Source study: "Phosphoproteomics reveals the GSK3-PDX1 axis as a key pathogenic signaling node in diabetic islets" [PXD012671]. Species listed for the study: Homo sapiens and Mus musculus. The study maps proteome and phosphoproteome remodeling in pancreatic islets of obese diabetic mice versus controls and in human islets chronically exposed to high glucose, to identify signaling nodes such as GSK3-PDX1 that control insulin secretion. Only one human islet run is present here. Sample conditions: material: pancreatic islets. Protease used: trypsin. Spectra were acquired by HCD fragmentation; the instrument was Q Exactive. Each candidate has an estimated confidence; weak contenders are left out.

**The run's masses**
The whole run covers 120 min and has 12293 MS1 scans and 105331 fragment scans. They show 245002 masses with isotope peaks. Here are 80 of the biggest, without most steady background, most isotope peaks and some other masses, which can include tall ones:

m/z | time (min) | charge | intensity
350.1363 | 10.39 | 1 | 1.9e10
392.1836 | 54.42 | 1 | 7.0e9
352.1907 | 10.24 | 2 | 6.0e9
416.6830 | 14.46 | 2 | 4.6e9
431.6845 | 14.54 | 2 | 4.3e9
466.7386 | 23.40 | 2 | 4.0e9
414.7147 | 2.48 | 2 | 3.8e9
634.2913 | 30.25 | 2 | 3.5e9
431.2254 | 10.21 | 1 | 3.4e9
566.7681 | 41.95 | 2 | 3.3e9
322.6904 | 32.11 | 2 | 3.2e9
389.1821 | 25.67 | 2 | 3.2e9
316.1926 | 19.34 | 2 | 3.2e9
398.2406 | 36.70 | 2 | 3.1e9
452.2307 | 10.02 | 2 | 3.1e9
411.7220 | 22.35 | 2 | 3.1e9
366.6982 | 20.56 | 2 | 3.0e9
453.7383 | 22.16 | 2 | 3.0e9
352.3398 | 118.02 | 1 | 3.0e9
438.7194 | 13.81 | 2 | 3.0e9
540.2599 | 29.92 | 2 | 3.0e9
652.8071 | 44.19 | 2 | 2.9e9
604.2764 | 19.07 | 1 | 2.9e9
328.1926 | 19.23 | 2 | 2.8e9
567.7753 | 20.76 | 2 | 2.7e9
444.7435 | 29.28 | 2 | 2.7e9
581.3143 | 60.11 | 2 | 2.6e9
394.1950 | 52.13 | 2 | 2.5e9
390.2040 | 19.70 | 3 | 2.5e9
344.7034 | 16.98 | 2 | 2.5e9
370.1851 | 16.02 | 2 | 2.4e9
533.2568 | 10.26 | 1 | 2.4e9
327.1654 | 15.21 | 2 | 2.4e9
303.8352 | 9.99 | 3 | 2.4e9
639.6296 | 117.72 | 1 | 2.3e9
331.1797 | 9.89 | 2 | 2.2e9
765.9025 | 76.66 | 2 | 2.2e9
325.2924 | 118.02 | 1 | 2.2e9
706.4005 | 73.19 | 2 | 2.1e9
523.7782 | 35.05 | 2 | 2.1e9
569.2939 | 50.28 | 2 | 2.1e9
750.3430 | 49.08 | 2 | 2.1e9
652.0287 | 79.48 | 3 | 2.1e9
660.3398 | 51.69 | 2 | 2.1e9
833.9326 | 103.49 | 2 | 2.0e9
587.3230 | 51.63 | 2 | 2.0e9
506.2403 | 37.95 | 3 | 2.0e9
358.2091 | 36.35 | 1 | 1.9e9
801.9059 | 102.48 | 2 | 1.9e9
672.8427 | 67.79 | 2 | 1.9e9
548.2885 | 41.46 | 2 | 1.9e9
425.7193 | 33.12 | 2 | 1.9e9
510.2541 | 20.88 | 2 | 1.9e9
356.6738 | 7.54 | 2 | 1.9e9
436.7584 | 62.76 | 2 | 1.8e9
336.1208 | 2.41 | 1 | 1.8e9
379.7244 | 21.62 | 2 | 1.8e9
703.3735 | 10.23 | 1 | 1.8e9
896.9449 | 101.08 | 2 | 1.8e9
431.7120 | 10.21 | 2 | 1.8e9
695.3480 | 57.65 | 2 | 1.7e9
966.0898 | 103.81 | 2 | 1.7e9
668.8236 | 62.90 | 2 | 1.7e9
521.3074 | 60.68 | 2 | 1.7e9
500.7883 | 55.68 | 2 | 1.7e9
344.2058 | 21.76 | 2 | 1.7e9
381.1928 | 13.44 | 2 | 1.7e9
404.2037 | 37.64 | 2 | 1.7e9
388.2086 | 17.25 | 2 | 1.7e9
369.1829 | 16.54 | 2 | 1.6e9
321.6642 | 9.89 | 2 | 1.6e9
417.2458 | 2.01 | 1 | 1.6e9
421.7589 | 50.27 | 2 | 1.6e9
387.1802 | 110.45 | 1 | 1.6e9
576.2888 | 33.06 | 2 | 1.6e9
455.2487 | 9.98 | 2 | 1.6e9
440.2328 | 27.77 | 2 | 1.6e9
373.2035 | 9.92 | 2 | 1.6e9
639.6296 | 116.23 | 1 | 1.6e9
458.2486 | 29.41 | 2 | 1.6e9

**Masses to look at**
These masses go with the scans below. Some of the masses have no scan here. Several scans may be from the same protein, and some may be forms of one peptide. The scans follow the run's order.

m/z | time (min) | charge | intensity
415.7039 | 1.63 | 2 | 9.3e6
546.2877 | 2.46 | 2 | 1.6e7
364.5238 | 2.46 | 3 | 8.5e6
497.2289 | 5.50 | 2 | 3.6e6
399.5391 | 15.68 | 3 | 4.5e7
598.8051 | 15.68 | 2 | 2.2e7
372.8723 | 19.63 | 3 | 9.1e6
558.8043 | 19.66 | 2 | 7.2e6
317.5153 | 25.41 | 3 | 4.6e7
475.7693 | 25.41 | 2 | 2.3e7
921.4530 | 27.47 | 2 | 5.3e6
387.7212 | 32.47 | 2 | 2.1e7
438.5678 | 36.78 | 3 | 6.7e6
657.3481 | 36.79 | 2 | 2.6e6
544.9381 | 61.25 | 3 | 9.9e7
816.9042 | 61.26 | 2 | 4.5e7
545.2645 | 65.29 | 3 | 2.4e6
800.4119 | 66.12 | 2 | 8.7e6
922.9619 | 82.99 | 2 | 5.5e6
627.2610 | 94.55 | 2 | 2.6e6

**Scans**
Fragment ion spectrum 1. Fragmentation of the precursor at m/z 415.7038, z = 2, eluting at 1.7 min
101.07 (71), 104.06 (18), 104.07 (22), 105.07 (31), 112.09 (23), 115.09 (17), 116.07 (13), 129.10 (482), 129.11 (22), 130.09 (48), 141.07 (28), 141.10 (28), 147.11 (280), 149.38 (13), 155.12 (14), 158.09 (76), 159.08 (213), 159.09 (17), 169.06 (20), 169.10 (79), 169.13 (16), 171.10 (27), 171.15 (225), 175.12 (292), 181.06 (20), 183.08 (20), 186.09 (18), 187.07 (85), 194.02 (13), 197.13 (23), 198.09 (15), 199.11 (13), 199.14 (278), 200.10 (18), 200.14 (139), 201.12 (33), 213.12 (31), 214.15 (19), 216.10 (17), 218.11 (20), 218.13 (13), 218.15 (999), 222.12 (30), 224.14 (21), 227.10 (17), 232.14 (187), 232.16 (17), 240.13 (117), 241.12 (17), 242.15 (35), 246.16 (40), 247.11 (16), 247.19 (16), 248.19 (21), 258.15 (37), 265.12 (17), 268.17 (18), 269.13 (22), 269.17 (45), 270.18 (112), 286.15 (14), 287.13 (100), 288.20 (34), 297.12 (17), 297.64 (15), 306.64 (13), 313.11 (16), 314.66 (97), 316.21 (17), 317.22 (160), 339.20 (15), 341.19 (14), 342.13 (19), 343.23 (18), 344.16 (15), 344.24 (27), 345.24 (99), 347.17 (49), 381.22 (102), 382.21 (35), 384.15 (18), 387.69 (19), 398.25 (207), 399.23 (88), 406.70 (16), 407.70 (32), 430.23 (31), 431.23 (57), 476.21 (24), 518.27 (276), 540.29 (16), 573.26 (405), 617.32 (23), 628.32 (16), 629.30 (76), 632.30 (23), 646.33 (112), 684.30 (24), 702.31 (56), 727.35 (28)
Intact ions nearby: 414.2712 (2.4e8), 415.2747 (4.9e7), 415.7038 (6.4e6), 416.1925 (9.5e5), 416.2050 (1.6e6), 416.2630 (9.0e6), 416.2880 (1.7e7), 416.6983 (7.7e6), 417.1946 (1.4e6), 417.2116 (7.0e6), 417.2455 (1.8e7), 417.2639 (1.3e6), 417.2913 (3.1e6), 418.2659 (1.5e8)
Identified fragments:
- y1 +R, 175.12
- y2 +G, 232.14
- y3 +D, 347.17
- y4 +E, 476.21
- y5 +P, 573.26
- y5 2+, 287.13
- y6 +E, 702.31
- b2 +KE, 258.15
- y1-NH3, 158.09
- y6-H2O, 684.30
- b2-H2O, 240.13
- b2-NH3, 241.12
- precursor-H2O 2+, 406.70
- imm. R-NH3, 112.09
- imm. R, 129.11
Rank 1: KEPEDGR [0.99]

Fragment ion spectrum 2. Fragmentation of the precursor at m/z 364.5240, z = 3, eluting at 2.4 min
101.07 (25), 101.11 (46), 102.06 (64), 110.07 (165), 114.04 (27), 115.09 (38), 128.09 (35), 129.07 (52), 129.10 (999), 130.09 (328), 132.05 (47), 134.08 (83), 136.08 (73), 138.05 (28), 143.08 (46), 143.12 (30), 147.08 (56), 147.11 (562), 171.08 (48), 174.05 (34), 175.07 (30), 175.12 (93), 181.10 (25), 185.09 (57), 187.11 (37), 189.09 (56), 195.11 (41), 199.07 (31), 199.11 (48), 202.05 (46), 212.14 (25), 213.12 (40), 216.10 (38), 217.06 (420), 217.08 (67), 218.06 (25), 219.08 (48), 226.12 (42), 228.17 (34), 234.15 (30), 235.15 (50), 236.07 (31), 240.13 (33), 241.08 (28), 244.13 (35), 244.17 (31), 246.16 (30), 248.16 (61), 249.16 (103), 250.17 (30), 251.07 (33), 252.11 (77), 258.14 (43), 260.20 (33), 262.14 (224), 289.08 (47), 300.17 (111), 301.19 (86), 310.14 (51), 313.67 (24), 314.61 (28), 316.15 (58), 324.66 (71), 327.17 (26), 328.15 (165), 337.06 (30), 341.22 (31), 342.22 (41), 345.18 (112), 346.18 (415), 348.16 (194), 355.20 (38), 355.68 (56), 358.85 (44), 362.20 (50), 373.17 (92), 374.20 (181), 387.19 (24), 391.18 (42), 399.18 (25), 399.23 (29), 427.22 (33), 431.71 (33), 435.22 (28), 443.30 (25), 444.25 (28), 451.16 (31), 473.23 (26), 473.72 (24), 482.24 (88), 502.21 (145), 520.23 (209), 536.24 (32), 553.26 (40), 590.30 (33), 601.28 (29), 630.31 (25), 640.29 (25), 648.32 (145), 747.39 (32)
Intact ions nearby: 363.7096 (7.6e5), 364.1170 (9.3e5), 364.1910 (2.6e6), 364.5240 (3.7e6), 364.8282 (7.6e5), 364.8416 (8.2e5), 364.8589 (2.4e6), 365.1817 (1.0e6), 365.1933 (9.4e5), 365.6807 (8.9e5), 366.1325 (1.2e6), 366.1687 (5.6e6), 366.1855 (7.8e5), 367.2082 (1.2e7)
Identified fragments:
- y1 +K, 147.11
- y2 +D, 262.14
- y3 +E, 391.18
- y4 +E, 520.23
- y5 +K, 648.32
- y5 2+, 324.66
- y6 +V, 747.39
- y6 2+, 374.20
- y7 2+ +D, 431.71
- y8 2+ +T, 482.24
- b3 +KTD, 345.18
- b4 +V, 444.25
- b8 2+, 473.23
- y1-H2O, 129.10
- y1-NH3, 130.09
- y2-H2O, 244.13
- y3-H2O, 373.17
- y4-H2O, 502.21
- y5-H2O, 630.31
- y5-NH3 2+, 316.15
- y8-NH3 2+, 473.72
- b2-H2O, 212.14
- b2-NH3, 213.12
- b3-H2O, 327.17
- b3-NH3, 328.15
- b4-NH3, 427.22
- a1, 101.11
- precursor-NH3 3+, 358.85
- internal KEE, 387.19
- imm. E, 102.06
Rank 1: KTDVKEEDK [0.99]

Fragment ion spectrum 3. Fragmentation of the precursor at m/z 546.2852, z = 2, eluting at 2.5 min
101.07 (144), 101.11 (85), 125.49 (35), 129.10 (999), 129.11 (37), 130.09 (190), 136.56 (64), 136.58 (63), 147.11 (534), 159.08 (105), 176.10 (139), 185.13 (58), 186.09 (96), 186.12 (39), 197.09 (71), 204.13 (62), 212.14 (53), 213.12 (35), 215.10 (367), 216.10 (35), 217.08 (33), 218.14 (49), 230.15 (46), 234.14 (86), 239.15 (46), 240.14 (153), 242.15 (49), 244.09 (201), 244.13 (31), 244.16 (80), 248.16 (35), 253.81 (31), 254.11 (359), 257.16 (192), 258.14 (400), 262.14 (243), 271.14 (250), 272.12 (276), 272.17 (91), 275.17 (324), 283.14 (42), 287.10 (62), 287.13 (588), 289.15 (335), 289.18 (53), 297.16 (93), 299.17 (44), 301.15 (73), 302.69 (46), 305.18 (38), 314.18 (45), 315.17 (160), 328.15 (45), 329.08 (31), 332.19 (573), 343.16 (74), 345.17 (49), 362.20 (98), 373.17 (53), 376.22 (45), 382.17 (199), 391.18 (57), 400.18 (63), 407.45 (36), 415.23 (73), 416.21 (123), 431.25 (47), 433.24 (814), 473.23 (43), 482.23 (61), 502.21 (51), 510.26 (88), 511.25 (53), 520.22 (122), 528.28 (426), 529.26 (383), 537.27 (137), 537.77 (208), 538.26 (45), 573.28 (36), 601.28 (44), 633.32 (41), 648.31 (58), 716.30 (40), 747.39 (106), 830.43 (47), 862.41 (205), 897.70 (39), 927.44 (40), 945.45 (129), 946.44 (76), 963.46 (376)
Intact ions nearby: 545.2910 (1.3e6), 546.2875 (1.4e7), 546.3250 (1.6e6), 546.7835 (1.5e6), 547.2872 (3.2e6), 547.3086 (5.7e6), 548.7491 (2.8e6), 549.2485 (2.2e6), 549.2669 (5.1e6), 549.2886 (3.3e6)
Same neutral mass as scan 2, in a different charge state and at about the same time. The peaks in common include scan 2's b8 2+, y1, y2, y3, y4, y5, y6 and y8 2+.
Identified fragments:
- y1 +K, 147.11
- y2 +D, 262.14
- y3 +E, 391.18
- y4 +E, 520.22
- y5 +K, 648.31
- y6 +V, 747.39
- y7 +D, 862.41
- y8 +T, 963.46
- y8 2+, 482.23
- b2 +KT, 230.15
- b3 +D, 345.17
- b7, 830.43
- b8 +D, 945.45
- b8 2+, 473.23
- y1-H2O, 129.10
- y1-NH3, 130.09
- y2-H2O, 244.13
- y3-H2O, 373.17
- y4-H2O, 502.21
- y8-NH3, 946.44
- b2-H2O, 212.14
- b2-NH3, 213.12
- b3-NH3, 328.15
- b8-H2O, 927.44
- a1, 101.11
- precursor-H2O 2+, 537.27
- precursor-NH3 2+, 537.77
Rank 1: KTDVKEEDK [0.99]

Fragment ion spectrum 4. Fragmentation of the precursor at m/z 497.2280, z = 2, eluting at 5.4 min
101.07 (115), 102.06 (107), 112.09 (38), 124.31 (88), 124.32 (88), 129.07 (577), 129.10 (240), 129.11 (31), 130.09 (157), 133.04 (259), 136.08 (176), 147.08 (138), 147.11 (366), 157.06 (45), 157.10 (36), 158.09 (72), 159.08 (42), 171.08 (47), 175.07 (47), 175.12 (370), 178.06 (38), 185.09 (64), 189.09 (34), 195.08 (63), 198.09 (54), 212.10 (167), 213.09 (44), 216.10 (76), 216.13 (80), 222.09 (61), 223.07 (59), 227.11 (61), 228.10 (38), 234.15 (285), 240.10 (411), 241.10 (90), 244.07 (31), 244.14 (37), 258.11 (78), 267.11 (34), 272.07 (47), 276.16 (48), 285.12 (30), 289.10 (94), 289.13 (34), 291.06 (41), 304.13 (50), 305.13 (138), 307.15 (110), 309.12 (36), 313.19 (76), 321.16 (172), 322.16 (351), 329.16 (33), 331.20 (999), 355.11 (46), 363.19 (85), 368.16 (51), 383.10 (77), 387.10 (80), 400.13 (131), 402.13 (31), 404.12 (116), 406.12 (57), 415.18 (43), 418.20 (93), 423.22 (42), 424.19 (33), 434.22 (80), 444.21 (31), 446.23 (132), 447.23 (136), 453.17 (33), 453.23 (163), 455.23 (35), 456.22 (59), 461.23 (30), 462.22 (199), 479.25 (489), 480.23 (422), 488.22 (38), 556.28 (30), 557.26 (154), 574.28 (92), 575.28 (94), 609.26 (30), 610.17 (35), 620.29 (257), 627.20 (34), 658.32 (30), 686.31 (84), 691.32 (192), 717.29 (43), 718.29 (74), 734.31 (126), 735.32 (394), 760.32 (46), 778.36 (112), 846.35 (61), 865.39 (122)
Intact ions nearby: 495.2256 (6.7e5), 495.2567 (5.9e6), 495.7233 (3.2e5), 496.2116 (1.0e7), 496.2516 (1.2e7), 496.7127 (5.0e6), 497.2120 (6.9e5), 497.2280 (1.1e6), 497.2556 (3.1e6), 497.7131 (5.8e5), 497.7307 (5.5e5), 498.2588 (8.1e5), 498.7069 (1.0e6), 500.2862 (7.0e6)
Identified fragments:
- y1 +K, 147.11
- y2 +E, 276.16
- y3 +S, 363.19
- y4 +A, 434.22
- y6 +GE, 620.29
- y7 +A, 691.32
- y8 +S, 778.36
- y9 +S, 865.39
- b2 +GA, 129.07
- b3 +S, 216.10
- y1-H2O, 129.10
- y1-NH3, 130.09
- y9-H2O 2+, 424.19
- b3-H2O, 198.09
- b4-H2O, 285.12
- a2, 101.07
- precursor-H2O 2+, 488.22
- internal AGE-H2O, 240.10
- internal AGE, 258.11
- imm. E, 102.06
Rank 1: GASSAGEASEK [0.99]

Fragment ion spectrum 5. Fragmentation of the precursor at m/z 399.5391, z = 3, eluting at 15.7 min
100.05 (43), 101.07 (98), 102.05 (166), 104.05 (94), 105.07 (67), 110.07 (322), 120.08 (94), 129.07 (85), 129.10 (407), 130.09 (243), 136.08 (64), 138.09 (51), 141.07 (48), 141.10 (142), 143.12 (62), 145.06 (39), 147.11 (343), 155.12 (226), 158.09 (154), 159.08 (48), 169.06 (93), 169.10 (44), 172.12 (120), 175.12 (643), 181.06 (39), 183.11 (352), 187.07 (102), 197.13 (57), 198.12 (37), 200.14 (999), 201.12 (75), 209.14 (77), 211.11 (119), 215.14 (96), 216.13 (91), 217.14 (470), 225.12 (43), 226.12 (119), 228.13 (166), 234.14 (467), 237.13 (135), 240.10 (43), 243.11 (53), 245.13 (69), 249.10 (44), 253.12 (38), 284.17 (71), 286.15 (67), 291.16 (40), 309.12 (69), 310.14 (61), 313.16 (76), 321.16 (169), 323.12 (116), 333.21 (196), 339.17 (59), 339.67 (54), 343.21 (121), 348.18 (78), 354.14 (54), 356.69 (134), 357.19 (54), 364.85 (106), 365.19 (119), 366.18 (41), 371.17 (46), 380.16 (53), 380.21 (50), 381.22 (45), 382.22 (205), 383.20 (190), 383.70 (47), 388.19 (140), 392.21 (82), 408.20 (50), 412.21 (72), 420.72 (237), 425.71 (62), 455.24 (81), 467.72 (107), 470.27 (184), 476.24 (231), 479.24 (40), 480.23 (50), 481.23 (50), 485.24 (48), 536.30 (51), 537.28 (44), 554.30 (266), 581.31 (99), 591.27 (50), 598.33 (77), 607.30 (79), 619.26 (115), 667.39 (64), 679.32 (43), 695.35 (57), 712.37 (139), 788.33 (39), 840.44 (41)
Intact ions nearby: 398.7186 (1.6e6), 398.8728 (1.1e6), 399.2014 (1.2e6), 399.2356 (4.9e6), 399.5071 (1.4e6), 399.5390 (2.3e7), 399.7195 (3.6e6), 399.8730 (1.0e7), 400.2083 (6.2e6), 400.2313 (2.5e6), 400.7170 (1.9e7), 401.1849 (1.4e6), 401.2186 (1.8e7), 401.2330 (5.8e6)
Identified fragments:
- y1 +K, 147.11
- y2 +S, 234.14
- y3 +V, 333.21
- y4 +H, 470.27
- y5 +Q, 598.33
- y6 +N, 712.37
- y6 2+, 356.69
- y7 2+ +A, 392.21
- y8 +G, 840.44
- y8 2+, 420.72
- b2 +NL, 228.13
- y1-H2O, 129.10
- y1-NH3, 130.09
- y2-H2O, 216.13
- y5-NH3, 581.31
- y5-NH3 2+, 291.16
- y6-NH3, 695.35
- y6-NH3 2+, 348.18
- y7-H2O 2+, 383.20
- y7-NH3 2+, 383.70
- y8-NH3 2+, 412.21
- y9-H2O 2+, 476.24
- b2-NH3, 211.11
- a2, 200.14
- internal GAN, 243.11
- internal GANQ, 371.17
- imm. Q, 101.07
- imm. E, 102.05
- imm. H, 110.07
Rank 1: NLEGANQHVSK [0.99]

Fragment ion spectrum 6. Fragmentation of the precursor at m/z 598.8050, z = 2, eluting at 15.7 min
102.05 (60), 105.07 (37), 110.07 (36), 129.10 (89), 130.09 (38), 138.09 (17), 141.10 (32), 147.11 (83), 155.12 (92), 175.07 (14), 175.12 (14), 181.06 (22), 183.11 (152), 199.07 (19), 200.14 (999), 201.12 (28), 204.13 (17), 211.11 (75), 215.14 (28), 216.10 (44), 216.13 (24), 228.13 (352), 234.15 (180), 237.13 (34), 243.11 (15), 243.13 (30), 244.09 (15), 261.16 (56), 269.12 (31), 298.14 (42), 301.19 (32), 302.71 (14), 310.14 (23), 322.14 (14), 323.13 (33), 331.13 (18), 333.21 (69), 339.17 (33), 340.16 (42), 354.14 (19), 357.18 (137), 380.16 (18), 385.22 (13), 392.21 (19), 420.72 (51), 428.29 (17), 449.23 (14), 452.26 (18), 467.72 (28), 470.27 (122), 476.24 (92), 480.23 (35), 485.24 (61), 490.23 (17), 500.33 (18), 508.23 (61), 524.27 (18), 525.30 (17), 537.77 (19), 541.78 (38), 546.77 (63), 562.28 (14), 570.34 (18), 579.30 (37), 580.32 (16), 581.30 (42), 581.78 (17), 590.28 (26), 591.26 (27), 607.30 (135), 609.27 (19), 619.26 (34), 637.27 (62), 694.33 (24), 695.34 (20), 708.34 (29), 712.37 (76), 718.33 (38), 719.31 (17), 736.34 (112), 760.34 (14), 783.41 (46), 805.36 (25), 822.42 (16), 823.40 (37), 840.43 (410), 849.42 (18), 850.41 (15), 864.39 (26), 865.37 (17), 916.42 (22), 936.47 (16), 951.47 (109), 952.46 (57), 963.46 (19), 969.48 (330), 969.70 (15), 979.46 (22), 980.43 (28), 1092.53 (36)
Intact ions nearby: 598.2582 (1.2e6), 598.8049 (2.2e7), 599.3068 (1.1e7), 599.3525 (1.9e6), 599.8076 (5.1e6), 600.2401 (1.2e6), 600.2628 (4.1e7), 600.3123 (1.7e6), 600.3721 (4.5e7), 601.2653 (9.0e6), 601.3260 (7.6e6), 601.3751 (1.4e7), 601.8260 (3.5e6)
The same neutral mass as scan 5, in a different charge state and at about the same time. Shared peaks include scan 5's y1, y2, y3, y4, y6, y7 2+, y8 and y8 2+.
Identified fragments:
- y1 +K, 147.11
- y2 +S, 234.15
- y3 +V, 333.21
- y4 +H, 470.27
- y6 +NQ, 712.37
- y7 +A, 783.41
- y7 2+, 392.21
- y8 +G, 840.43
- y8 2+, 420.72
- y9 +E, 969.48
- y10 2+ +L, 541.78
- b2 +NL, 228.13
- b3 +E, 357.18
- b5 +GA, 485.24
- b8 +NQH, 864.39
- b9 +V, 963.46
- y1-H2O, 129.10
- y1-NH3, 130.09
- y2-H2O, 216.13
- y4-H2O, 452.26
- y5-H2O, 580.32
- y5-NH3, 581.30
- y6-NH3, 695.34
- y8-H2O, 822.42
- y9-H2O, 951.47
- y9-NH3, 952.46
- y9-H2O 2+, 476.24
- b2-NH3, 211.11
- b3-H2O, 339.17
- a2, 200.14
- internal LE-CO, 215.14
- internal HV, 237.13
- internal NQ, 243.11
- internal LE, 243.13
- imm. E, 102.05
- imm. H, 110.07
Rank 1: NLEGANQHVSK [0.99]

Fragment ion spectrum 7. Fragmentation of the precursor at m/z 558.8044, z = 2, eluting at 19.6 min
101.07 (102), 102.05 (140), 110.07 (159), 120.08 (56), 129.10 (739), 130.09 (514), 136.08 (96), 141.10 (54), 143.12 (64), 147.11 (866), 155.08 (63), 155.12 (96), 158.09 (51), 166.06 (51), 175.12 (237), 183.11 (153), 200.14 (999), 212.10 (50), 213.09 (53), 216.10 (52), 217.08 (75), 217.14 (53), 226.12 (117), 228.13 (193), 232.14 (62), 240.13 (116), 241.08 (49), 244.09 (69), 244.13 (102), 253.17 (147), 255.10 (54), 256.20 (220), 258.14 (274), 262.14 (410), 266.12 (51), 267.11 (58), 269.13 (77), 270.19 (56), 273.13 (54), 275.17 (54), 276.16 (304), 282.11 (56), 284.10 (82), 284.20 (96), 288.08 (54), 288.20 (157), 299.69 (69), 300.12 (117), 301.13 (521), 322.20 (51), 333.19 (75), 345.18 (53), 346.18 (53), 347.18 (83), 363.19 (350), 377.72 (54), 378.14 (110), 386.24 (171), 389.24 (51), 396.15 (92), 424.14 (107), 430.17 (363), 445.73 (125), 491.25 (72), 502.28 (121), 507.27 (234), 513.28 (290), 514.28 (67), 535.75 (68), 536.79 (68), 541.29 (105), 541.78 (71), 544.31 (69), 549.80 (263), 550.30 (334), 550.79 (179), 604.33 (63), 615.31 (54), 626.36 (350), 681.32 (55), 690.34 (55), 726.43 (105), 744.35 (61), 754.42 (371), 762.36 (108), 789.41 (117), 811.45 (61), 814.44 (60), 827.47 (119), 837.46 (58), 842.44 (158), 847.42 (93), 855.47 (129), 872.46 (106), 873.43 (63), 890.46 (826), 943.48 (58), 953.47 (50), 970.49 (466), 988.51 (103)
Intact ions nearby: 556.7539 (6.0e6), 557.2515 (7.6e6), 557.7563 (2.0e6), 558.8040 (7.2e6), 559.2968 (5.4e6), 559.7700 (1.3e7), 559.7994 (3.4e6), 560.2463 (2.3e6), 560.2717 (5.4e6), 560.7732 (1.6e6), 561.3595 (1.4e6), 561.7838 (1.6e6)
Identified fragments:
- y1 +K, 147.11
- y2 +D, 262.14
- y3 +T, 363.19
- y4 +Q, 491.25
- y5 +L, 604.33
- y7 +NE, 847.42
- b2 +LR, 270.19
- b4 +NE, 513.28
- b5 +L, 626.36
- b6 +Q, 754.42
- b6 2+, 377.72
- b7 +T, 855.47
- b8 +D, 970.49
- y1-H2O, 129.10
- y1-NH3, 130.09
- y2-H2O, 244.13
- y3-H2O, 345.18
- b2-NH3, 253.17
- b7-H2O, 837.46
- b8-NH3, 953.47
- a7, 827.47
- precursor-H2O 2+, 549.80
- precursor-NH3 2+, 550.30
- imm. Q, 101.07
- imm. E, 102.05
Rank 1: LRNELQTDK [0.99]

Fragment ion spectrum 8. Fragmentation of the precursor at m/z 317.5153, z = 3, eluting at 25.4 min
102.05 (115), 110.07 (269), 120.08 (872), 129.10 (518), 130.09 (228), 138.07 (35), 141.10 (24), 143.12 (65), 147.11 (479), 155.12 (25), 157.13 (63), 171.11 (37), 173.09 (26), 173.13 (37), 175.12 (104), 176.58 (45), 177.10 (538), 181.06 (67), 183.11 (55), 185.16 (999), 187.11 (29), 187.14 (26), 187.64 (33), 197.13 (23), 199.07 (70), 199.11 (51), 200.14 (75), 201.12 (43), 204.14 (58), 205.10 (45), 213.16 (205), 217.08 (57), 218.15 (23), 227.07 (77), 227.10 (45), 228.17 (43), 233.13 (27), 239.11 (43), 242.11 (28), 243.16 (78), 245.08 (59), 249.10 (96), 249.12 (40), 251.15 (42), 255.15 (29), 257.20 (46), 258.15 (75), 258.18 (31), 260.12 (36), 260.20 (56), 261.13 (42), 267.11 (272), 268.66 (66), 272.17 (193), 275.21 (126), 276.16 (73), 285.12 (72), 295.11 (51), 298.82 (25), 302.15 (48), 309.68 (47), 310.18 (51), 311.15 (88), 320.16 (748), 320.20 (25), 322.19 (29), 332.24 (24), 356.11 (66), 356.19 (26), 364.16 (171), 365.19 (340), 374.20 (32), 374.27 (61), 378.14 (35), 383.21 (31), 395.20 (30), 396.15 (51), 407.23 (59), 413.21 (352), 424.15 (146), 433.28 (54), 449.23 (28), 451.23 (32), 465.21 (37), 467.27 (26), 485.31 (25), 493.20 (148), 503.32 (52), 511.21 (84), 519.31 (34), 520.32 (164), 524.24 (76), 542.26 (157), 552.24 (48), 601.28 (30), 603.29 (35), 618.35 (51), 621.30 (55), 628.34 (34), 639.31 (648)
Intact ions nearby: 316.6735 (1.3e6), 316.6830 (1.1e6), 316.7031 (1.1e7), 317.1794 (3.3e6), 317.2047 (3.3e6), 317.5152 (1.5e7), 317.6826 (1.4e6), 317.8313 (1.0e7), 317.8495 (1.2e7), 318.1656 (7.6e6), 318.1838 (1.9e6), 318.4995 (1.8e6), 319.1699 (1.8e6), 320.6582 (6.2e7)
Identified fragments:
- y1 +K, 147.11
- y2 +E, 276.16
- y3 +H, 413.21
- y4 +E, 542.26
- y5 +P, 639.31
- y5 2+, 320.16
- b2 +VL, 213.16
- y1-H2O, 129.10
- y1-NH3, 130.09
- y2-H2O, 258.15
- y3-H2O, 395.20
- y4-H2O, 524.24
- y5-H2O, 621.30
- y5-H2O 2+, 311.15
- b5-H2O, 520.32
- a2, 185.16
- internal VP, 197.13
- internal PE-CO, 199.11
- internal PE, 227.10
- internal EH-CO, 239.11
- internal EH-H2O, 249.10
- internal EH, 267.11
- internal PEH, 364.16
- internal EHE-H2O, 378.14
- internal EHE, 396.15
- internal PEHE, 493.20
- imm. E, 102.05
- imm. H, 110.07
Rank 1: VLVPEHEK [0.99]

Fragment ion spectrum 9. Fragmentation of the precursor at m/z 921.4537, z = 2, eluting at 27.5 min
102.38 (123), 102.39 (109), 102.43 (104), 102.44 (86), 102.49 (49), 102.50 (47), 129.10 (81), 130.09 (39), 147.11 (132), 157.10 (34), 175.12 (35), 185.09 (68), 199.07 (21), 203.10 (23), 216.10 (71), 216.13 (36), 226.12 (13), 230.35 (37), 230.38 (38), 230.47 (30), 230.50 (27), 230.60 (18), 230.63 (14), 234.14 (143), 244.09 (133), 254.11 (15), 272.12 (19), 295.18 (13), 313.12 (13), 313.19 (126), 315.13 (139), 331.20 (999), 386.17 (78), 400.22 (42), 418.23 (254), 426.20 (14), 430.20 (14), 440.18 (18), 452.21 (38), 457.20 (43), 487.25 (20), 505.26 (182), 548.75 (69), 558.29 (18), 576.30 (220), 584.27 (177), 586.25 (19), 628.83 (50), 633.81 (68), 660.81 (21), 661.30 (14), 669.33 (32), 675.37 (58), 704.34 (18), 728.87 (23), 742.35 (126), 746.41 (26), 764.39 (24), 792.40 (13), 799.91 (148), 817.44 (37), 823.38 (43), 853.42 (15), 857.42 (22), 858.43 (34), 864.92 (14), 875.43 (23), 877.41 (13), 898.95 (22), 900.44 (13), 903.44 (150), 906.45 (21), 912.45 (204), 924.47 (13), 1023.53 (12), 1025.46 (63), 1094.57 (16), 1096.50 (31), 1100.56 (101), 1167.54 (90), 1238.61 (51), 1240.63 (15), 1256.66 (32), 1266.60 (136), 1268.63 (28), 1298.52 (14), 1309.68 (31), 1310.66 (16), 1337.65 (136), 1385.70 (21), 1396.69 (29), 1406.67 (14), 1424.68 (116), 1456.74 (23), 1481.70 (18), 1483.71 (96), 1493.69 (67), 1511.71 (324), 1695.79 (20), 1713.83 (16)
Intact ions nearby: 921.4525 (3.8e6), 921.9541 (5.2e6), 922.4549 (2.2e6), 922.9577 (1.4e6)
Identified fragments:
- y1 +K, 147.11
- y2 +S, 234.14
- y3 +P, 331.20
- y4 +S, 418.23
- y5 +S, 505.26
- y6 +A, 576.30
- y7 +V, 675.37
- y8 +A, 746.41
- y9 +A, 817.44
- y12 +PGE, 1100.56
- y13 +R, 1256.66
- y13 2+, 628.83
- y14 +E, 1385.70
- y15 +A, 1456.74
- y15 2+, 728.87
- y16 2+ +A, 764.39
- y17 2+ +A, 799.91
- b2 +(+57.02)-GE, 244.09
- b3 +A, 315.13
- b4 +A, 386.17
- b5 +A, 457.20
- b6 +E, 586.25
- b7 +R, 742.35
- b10 +PGE, 1025.46
- b11 +A, 1096.50
- b11 2+, 548.75
- b12 +A, 1167.54
- b12 2+, 584.27
- b13 +V, 1266.60
- b13 2+, 633.81
- b14 +A, 1337.65
- b14 2+, 669.33
- b15 +S, 1424.68
- b16 +S, 1511.71
- b18 +PS, 1695.79
- y1-H2O, 129.10
- y1-NH3, 130.09
- y2-H2O, 216.13
- y3-H2O, 313.19
- y4-H2O, 400.22
- y5-H2O, 487.25
- y6-H2O, 558.29
- b14-NH3 2+, 660.81
- b15-H2O, 1406.67
- b16-H2O, 1493.69
- a2, 216.10
- a13, 1238.61
- a15, 1396.69
- a16, 1483.71
- precursor-H2O 2+, 912.45
- internal SP-CO, 157.10
- internal SP, 185.09
- internal EAA-H2O, 254.11
- internal EAA, 272.12
- internal PGEAA, 426.20
Rank 1: (+57.02)-GEAAAERPGEAAVASSPSK [0.50]; alternatively GE(+57.02)AAAERPGEAAVASSPSK [0.15]
The peaks do not settle the modification site.

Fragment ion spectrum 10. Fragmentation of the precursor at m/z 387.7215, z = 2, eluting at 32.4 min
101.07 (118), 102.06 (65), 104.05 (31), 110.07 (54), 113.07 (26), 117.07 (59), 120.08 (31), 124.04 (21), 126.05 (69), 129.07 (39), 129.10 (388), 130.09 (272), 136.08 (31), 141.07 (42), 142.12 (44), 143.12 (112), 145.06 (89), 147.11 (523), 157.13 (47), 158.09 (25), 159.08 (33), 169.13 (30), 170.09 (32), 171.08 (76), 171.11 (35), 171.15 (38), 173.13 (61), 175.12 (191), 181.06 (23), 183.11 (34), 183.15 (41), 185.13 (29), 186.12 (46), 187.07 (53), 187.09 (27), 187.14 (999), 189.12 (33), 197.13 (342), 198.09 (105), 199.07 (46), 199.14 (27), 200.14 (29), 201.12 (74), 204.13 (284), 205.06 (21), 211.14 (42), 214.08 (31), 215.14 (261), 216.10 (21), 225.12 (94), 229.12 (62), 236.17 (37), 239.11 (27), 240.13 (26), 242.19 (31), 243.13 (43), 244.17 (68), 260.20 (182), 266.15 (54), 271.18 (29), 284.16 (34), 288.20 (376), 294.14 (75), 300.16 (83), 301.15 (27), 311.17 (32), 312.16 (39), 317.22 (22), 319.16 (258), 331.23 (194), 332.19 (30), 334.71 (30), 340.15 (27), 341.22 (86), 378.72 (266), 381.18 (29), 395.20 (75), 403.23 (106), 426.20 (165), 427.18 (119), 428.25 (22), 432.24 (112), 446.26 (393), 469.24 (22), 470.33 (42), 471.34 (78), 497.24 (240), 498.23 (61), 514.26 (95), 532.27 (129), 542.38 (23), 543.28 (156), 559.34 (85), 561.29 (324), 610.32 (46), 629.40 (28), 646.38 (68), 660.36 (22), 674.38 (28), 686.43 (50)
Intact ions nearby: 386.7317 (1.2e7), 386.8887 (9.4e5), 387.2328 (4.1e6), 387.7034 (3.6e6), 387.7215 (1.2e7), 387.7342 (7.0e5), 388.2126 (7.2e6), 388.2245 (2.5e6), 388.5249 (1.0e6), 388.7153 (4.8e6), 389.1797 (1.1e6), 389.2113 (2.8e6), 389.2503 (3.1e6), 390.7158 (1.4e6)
Identified fragments:
- y1 +K, 147.11
- y2 +L, 260.20
- y3 +A, 331.23
- y4 +D, 446.26
- y5 +I, 559.34
- y6 +S, 646.38
- b2 +QS, 216.10
- y1-H2O, 129.10
- y1-NH3, 130.09
- y2-H2O, 242.19
- y4-H2O, 428.25
- b2-H2O, 198.09
- b2-NH3, 199.07
- b3-H2O, 311.17
- b3-NH3, 312.16
- b4-H2O, 426.20
- b4-NH3, 427.18
- b5-H2O, 497.24
- b6-H2O, 610.32
- a1, 101.07
- precursor-H2O 2+, 378.72
- internal IDA, 300.16
Rank 1: QSIDALK [0.99]
Probable second peptide in the scan: TIELDGK (2+), giving y2 204.13, b2 215.14, y3 319.16, y4 432.24, y5 561.29, y6 674.38

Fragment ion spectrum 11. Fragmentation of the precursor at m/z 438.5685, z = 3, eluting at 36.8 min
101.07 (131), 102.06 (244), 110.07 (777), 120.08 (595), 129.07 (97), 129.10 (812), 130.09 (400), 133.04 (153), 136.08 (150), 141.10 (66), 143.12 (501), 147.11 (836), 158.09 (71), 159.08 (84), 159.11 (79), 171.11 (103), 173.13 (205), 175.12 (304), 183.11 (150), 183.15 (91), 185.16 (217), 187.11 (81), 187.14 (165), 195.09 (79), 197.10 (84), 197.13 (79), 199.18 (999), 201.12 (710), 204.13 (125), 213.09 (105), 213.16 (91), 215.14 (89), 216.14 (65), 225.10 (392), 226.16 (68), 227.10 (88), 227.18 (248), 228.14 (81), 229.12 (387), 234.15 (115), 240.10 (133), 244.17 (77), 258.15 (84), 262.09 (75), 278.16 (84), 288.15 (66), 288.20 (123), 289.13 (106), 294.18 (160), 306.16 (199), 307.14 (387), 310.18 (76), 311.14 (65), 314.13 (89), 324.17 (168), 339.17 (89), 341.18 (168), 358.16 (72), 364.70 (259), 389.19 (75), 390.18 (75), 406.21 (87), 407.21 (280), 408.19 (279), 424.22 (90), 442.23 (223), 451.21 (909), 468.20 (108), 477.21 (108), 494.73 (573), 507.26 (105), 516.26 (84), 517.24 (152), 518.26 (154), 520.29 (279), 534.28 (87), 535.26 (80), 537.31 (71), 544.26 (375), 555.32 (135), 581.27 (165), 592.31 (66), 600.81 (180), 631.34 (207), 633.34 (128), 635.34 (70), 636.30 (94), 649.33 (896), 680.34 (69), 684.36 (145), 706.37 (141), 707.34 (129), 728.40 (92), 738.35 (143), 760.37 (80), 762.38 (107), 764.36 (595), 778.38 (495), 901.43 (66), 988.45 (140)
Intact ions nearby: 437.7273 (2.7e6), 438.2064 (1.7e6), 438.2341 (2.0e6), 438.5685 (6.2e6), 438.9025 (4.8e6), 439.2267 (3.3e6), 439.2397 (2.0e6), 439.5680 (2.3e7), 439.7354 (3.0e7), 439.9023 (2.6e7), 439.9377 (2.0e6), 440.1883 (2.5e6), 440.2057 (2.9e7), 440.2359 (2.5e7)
Identified fragments:
- y1 +K, 147.11
- y2 +C(+57.02), 307.14
- y3 +T, 408.19
- y4 +V, 507.26
- y5 +E, 636.30
- y6 +A, 707.34
- y7 +G, 764.36
- y8 +H, 901.43
- y8 2+, 451.21
- y9 +S, 988.45
- y9 2+, 494.73
- y10 2+ +V, 544.26
- y11 2+ +L, 600.81
- b2 +LL, 227.18
- y1-H2O, 129.10
- y1-NH3, 130.09
- y2-H2O, 289.13
- y3-H2O, 390.18
- y10-H2O 2+, 535.26
- a2, 199.18
- internal VSH-H2O, 306.16
- internal VSH, 324.17
- imm. E, 102.06
- imm. H, 110.07
- imm. C(cam), 133.04
Rank 1: LLVSHGAEVTC(+57.02)K [0.99]
Probable second peptide in the scan: KPDTIEVQQMK (3+), giving b2 226.16, y2 278.16, b3 341.18, y3 406.21, b4 442.23, b5 555.32, y5 633.34, b6 684.36, y6 762.38

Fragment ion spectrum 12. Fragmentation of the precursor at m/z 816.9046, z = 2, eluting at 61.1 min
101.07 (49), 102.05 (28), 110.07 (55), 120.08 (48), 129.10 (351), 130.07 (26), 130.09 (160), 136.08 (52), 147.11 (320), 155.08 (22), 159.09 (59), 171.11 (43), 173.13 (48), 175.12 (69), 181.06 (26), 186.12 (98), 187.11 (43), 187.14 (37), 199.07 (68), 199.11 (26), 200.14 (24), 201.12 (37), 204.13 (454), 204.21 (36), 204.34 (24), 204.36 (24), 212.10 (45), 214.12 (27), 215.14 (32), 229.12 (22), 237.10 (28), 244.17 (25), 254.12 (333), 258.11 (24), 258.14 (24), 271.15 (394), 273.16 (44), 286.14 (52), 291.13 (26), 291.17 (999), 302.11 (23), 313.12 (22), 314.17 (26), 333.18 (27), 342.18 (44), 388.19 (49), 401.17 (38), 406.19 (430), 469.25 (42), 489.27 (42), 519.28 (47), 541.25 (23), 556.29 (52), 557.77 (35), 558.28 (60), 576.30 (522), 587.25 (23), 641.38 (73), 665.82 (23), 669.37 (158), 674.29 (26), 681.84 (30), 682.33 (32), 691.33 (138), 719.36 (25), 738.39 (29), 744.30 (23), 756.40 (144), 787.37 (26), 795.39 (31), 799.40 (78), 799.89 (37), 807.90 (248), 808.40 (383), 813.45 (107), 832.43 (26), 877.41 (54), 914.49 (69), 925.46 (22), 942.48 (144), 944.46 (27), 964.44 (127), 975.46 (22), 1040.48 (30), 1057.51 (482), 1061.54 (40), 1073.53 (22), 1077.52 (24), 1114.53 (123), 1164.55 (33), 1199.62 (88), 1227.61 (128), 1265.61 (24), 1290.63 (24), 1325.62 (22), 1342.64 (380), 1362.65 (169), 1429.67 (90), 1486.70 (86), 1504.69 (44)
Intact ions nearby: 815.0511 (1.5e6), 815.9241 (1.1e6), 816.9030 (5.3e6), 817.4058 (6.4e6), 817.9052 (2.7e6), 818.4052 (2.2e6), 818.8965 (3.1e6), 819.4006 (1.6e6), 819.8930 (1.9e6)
Identified fragments:
- y1 +K, 147.11
- y2 +G, 204.13
- y3 +S, 291.17
- y4 +D, 406.19
- y5 +L, 519.28
- y6 +G, 576.30
- y7 +D, 691.33
- y8 +W, 877.41
- y9 +S, 964.44
- y10 +I, 1077.52
- y11 +S, 1164.55
- y12 +T, 1265.61
- y13 +P, 1362.65
- y13 2+, 681.84
- b2 +NR, 271.15
- b4 +PT, 469.25
- b5 +S, 556.29
- b6 +I, 669.37
- b7 +S, 756.40
- b8 +W, 942.48
- b9 +D, 1057.51
- b10 +G, 1114.53
- b10 2+, 557.77
- b11 +L, 1227.61
- b12 +D, 1342.64
- b13 +S, 1429.67
- b14 +G, 1486.70
- y1-H2O, 129.10
- y1-NH3, 130.09
- y2-H2O, 186.12
- y2-NH3, 187.11
- y3-H2O, 273.16
- y4-H2O, 388.19
- b2-NH3, 254.12
- b7-H2O, 738.39
- b9-NH3, 1040.48
- b12-NH3, 1325.62
- a6, 641.38
- a8, 914.49
- a11, 1199.62
- precursor-H2O 2+, 807.90
- precursor-NH3 2+, 808.40
- internal GL, 171.11
- internal SI-CO, 173.13
- internal PT, 199.11
- internal SI, 201.12
- internal LD, 229.12
- internal PTS, 286.14
- internal WD, 302.11
- internal DGLD, 401.17
- imm. W, 159.09
- y13 2+ iso1, 682.33
Rank 1: NRPTSISWDGLDSGK [0.99]

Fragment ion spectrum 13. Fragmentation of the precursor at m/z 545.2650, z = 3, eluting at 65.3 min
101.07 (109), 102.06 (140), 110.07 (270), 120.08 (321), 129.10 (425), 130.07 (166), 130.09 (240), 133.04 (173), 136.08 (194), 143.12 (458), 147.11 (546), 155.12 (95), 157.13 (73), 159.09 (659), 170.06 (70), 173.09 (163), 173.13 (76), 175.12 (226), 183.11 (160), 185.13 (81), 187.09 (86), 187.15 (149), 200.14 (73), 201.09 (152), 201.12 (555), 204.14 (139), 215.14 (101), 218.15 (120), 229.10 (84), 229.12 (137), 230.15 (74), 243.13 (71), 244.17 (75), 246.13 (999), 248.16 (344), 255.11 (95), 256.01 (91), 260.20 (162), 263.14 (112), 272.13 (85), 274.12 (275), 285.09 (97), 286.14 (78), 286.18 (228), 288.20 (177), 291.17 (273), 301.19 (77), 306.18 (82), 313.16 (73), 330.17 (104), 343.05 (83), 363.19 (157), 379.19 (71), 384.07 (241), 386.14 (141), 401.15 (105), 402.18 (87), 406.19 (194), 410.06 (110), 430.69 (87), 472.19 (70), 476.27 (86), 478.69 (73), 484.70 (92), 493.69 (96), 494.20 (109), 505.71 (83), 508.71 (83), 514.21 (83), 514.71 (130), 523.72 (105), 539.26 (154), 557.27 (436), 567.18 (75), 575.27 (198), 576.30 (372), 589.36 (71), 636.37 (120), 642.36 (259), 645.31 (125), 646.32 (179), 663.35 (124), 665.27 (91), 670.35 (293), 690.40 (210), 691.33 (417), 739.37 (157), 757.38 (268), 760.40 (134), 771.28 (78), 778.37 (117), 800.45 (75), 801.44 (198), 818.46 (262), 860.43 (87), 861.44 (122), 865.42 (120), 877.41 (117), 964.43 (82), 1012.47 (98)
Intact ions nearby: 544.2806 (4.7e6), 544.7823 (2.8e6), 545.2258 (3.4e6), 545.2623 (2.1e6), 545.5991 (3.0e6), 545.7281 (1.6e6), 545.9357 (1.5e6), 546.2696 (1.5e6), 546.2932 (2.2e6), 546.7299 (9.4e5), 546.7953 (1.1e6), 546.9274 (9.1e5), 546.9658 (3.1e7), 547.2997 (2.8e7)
Compared with scan 12, this peptide measures about 0.98 Da heavier. Shared peaks include scan 12's y1, y2, y3, y4, y6, y7, y8 and y9. Shifted by that mass: scan 12's b2 to 272.13, b5 to 557.27, b6 to 670.35, b7 to 757.38.
Identified fragments:
- y1 +K, 147.11
- y2 +G, 204.14
- y3 +S, 291.17
- y4 +D, 406.19
- y6 +GL, 576.30
- y7 +D, 691.33
- y8 +W, 877.41
- y9 +S, 964.43
- y10 2+ +I, 539.26
- b2 +N(+0.98)R, 272.13
- b5 +PTS, 557.27
- b6 +I, 670.35
- b7 +S, 757.38
- b7 2+, 379.19
- y1-H2O, 129.10
- y1-NH3, 130.09
- y8-NH3 2+, 430.69
- b2-NH3, 255.11
- b7-H2O, 739.37
- a6, 642.36
- internal PTS, 286.14
- imm. W, 159.09
Rank 1: N(+0.98)RPTSISWDGLDSGK [0.99]

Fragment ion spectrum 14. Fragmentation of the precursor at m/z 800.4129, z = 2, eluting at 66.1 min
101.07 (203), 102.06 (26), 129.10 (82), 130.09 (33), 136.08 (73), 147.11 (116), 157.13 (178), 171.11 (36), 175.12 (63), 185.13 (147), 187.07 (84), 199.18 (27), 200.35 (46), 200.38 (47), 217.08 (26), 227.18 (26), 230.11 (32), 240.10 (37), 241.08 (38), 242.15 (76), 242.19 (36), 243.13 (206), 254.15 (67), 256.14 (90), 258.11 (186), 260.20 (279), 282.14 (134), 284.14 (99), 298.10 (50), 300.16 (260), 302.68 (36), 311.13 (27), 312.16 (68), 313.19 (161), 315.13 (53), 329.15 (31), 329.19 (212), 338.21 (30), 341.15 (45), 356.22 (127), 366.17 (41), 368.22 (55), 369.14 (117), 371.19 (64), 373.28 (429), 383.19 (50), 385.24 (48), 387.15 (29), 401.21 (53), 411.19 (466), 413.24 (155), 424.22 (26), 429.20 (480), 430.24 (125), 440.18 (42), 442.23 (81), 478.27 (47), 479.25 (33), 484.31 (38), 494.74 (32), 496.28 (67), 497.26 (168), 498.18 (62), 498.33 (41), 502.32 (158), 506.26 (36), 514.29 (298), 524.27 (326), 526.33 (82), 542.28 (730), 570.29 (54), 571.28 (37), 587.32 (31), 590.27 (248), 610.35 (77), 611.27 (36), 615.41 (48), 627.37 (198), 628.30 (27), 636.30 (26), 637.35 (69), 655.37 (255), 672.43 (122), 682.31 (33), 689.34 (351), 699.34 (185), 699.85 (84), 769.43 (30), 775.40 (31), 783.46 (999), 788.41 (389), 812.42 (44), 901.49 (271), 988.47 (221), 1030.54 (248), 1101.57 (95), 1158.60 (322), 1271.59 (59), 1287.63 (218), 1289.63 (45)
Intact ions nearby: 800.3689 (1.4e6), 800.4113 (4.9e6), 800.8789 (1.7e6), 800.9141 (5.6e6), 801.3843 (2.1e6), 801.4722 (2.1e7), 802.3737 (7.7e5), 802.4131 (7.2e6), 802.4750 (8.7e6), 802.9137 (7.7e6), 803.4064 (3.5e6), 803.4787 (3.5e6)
Identified fragments:
- y1 +R, 175.12
- y3 +PG, 329.19
- y4 +T, 430.24
- y5 +C(+57.02), 590.27
- y6 +V, 689.34
- y7 +V, 788.41
- y8 +I, 901.49
- y9 +E, 1030.54
- y10 +A, 1101.57
- y11 +G, 1158.60
- y12 +E, 1287.63
- b2 +AL, 185.13
- b3 +Q, 313.19
- b4 +E, 442.23
- b6 +GA, 570.29
- b8 +EI, 812.42
- y3-NH3, 312.16
- y10-H2O 2+, 542.28
- b4-H2O, 424.22
- a2, 157.13
- internal EGA-H2O, 240.10
- internal EGA, 258.11
- internal QEG, 315.13
- internal LQE, 371.19
- internal EGAE, 387.15
- internal AEIV, 413.24
- imm. Q, 101.07
- imm. E, 102.06
Rank 1: ALQEGAEIVVC(+57.02)TPGR [0.99]

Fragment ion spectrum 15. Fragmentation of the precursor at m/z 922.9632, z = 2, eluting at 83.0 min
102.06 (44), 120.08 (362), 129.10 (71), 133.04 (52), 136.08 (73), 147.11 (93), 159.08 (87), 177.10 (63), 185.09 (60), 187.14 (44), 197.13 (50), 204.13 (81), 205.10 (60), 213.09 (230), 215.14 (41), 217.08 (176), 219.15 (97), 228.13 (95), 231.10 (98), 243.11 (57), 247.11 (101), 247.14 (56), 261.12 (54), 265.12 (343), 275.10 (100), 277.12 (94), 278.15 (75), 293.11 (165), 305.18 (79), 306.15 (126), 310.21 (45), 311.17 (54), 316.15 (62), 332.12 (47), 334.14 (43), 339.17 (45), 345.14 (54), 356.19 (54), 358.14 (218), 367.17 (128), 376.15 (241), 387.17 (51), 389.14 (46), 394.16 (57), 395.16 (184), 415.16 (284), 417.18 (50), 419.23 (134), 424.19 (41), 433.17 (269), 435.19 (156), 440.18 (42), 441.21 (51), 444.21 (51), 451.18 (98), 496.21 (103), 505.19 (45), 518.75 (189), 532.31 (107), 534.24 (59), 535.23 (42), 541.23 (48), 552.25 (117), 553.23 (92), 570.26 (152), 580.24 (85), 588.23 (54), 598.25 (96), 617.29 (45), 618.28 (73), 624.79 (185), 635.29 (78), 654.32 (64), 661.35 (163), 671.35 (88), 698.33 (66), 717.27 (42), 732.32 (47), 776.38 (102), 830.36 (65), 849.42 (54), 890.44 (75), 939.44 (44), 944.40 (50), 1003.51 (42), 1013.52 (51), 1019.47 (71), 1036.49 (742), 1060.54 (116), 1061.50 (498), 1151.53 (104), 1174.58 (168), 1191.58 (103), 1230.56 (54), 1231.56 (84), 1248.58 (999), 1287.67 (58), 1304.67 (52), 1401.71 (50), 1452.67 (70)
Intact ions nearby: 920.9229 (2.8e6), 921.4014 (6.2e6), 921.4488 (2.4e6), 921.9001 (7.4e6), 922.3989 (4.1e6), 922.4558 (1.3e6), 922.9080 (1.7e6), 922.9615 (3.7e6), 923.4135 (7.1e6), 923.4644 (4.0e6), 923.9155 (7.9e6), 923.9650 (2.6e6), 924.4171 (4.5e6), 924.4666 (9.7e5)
Identified fragments:
- y1 +K, 147.11
- y4 +EEE, 534.24
- y5 +T, 635.29
- y7 +TI, 849.42
- y9 +PD, 1061.50
- y10 +L, 1174.58
- y11 +L, 1287.67
- y12 +N, 1401.71
- b2 +SE, 217.08
- b3 +V, 316.15
- b4 +Q, 444.21
- b6 +NL, 671.35
- y1-H2O, 129.10
- b5-NH3, 541.23
- b6-NH3, 654.32
- imm. E, 102.06
Rank 1: SEVQNLLPDTITEEEK [0.90]
Probable second peptide in the scan: EYTGFPDPYDELNTGK (2+), giving y2 204.13, b2 293.11, y3 305.18, b3 394.16, y4 419.23, b4 451.18, y5 532.31, b5 598.25, y6 661.35, y7 776.38, y8 939.44, y9 1036.49, y10 1151.53, y11 1248.58, y13 1452.67

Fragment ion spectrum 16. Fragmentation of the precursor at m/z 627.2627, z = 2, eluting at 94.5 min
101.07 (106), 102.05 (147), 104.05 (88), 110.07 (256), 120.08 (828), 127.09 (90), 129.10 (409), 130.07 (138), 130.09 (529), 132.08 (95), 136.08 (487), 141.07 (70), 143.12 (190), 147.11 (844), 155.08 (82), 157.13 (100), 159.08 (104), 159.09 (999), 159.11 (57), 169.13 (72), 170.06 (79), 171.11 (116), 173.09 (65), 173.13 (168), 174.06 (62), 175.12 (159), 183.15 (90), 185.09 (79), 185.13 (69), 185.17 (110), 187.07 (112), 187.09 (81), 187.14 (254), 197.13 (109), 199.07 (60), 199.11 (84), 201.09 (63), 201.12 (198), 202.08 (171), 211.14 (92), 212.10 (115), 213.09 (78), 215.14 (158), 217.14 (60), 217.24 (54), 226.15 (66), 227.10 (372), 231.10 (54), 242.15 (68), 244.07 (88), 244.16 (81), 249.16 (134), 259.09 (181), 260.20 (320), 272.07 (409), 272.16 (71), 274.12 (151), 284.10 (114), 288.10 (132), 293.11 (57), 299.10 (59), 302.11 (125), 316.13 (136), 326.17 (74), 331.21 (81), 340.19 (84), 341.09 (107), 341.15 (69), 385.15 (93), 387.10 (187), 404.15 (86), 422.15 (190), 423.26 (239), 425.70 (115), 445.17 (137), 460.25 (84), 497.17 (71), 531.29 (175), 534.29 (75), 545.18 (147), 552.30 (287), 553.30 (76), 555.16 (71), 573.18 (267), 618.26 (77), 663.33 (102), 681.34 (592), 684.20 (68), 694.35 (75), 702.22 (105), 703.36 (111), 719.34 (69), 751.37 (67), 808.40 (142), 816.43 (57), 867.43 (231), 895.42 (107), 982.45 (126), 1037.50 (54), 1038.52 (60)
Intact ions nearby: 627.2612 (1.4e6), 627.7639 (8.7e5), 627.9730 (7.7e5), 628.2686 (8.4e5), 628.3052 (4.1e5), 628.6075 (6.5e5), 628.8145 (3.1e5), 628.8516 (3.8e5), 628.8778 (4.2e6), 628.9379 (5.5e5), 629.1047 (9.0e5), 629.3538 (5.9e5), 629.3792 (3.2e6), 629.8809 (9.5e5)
Identified fragments:
- y1 +K, 147.11
- y2 +I, 260.20
- y3 +Y, 423.26
- y4 +E, 552.30
- y5 +E, 681.34
- y6 +W, 867.43
- y7 +D, 982.45
- b3 +C(+39.99)GA, 272.07
- b4 +D, 387.10
- b5 +W, 573.18
- b6 +E, 702.22
- y1-H2O, 129.10
- y1-NH3, 130.09
- y4-H2O, 534.29
- y5-H2O, 663.33
- y6-NH3 2+, 425.70
- b5-H2O, 555.16
- b6-H2O, 684.20
- a3, 244.07
- precursor-H2O 2+, 618.26
- internal EEY-H2O, 404.15
- internal EEY, 422.15
- internal WEE, 445.17
- imm. E, 102.05
- imm. Y, 136.08
- imm. W, 159.09
Rank 1: C(+39.99)GADWEEYIK [0.70]

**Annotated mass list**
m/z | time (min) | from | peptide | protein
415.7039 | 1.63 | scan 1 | KEPEDGR | BLMH
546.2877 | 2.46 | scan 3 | KTDVKEEDK | HDAC2
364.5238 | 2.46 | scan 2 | KTDVKEEDK | HDAC2
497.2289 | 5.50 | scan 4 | GASSAGEASEK | ARVCF
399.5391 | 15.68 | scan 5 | NLEGANQHVSK | DDX42
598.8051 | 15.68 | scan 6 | NLEGANQHVSK | DDX42
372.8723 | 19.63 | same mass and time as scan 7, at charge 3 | LRNELQTDK | ARMT1
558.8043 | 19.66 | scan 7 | LRNELQTDK | ARMT1
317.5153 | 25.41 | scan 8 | VLVPEHEK | PREP
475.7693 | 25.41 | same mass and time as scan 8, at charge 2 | VLVPEHEK | PREP
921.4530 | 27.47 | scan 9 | (+57.02)-GEAAAERPGEAAVASSPSK (only a guess) | MARCKS, if the peptide is right
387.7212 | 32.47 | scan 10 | QSIDALK | EIF5B
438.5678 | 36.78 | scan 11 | LLVSHGAEVTC(+57.02)K | ANKRD28
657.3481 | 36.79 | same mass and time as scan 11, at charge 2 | LLVSHGAEVTC(+57.02)K | ANKRD28
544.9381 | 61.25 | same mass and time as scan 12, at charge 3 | NRPTSISWDGLDSGK | PEBP1
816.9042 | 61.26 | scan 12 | NRPTSISWDGLDSGK | PEBP1
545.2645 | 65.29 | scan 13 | N(+0.98)RPTSISWDGLDSGK | PEBP1
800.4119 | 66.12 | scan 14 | ALQEGAEIVVC(+57.02)TPGR | DDX42
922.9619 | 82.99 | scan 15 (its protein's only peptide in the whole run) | SEVQNLLPDTITEEEK | SMG1 (rests on one peptide)
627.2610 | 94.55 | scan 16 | C(+39.99)GADWEEYIK (uncertain) | ARMT1, if the peptide is right

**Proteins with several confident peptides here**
- Scans 5, 6 and 14: 2 peptides of ATP-dependent RNA helicase DDX42 (DDX42, Q86XP3). These scans cover residues 372-386 and 616-626 of its 938 residues.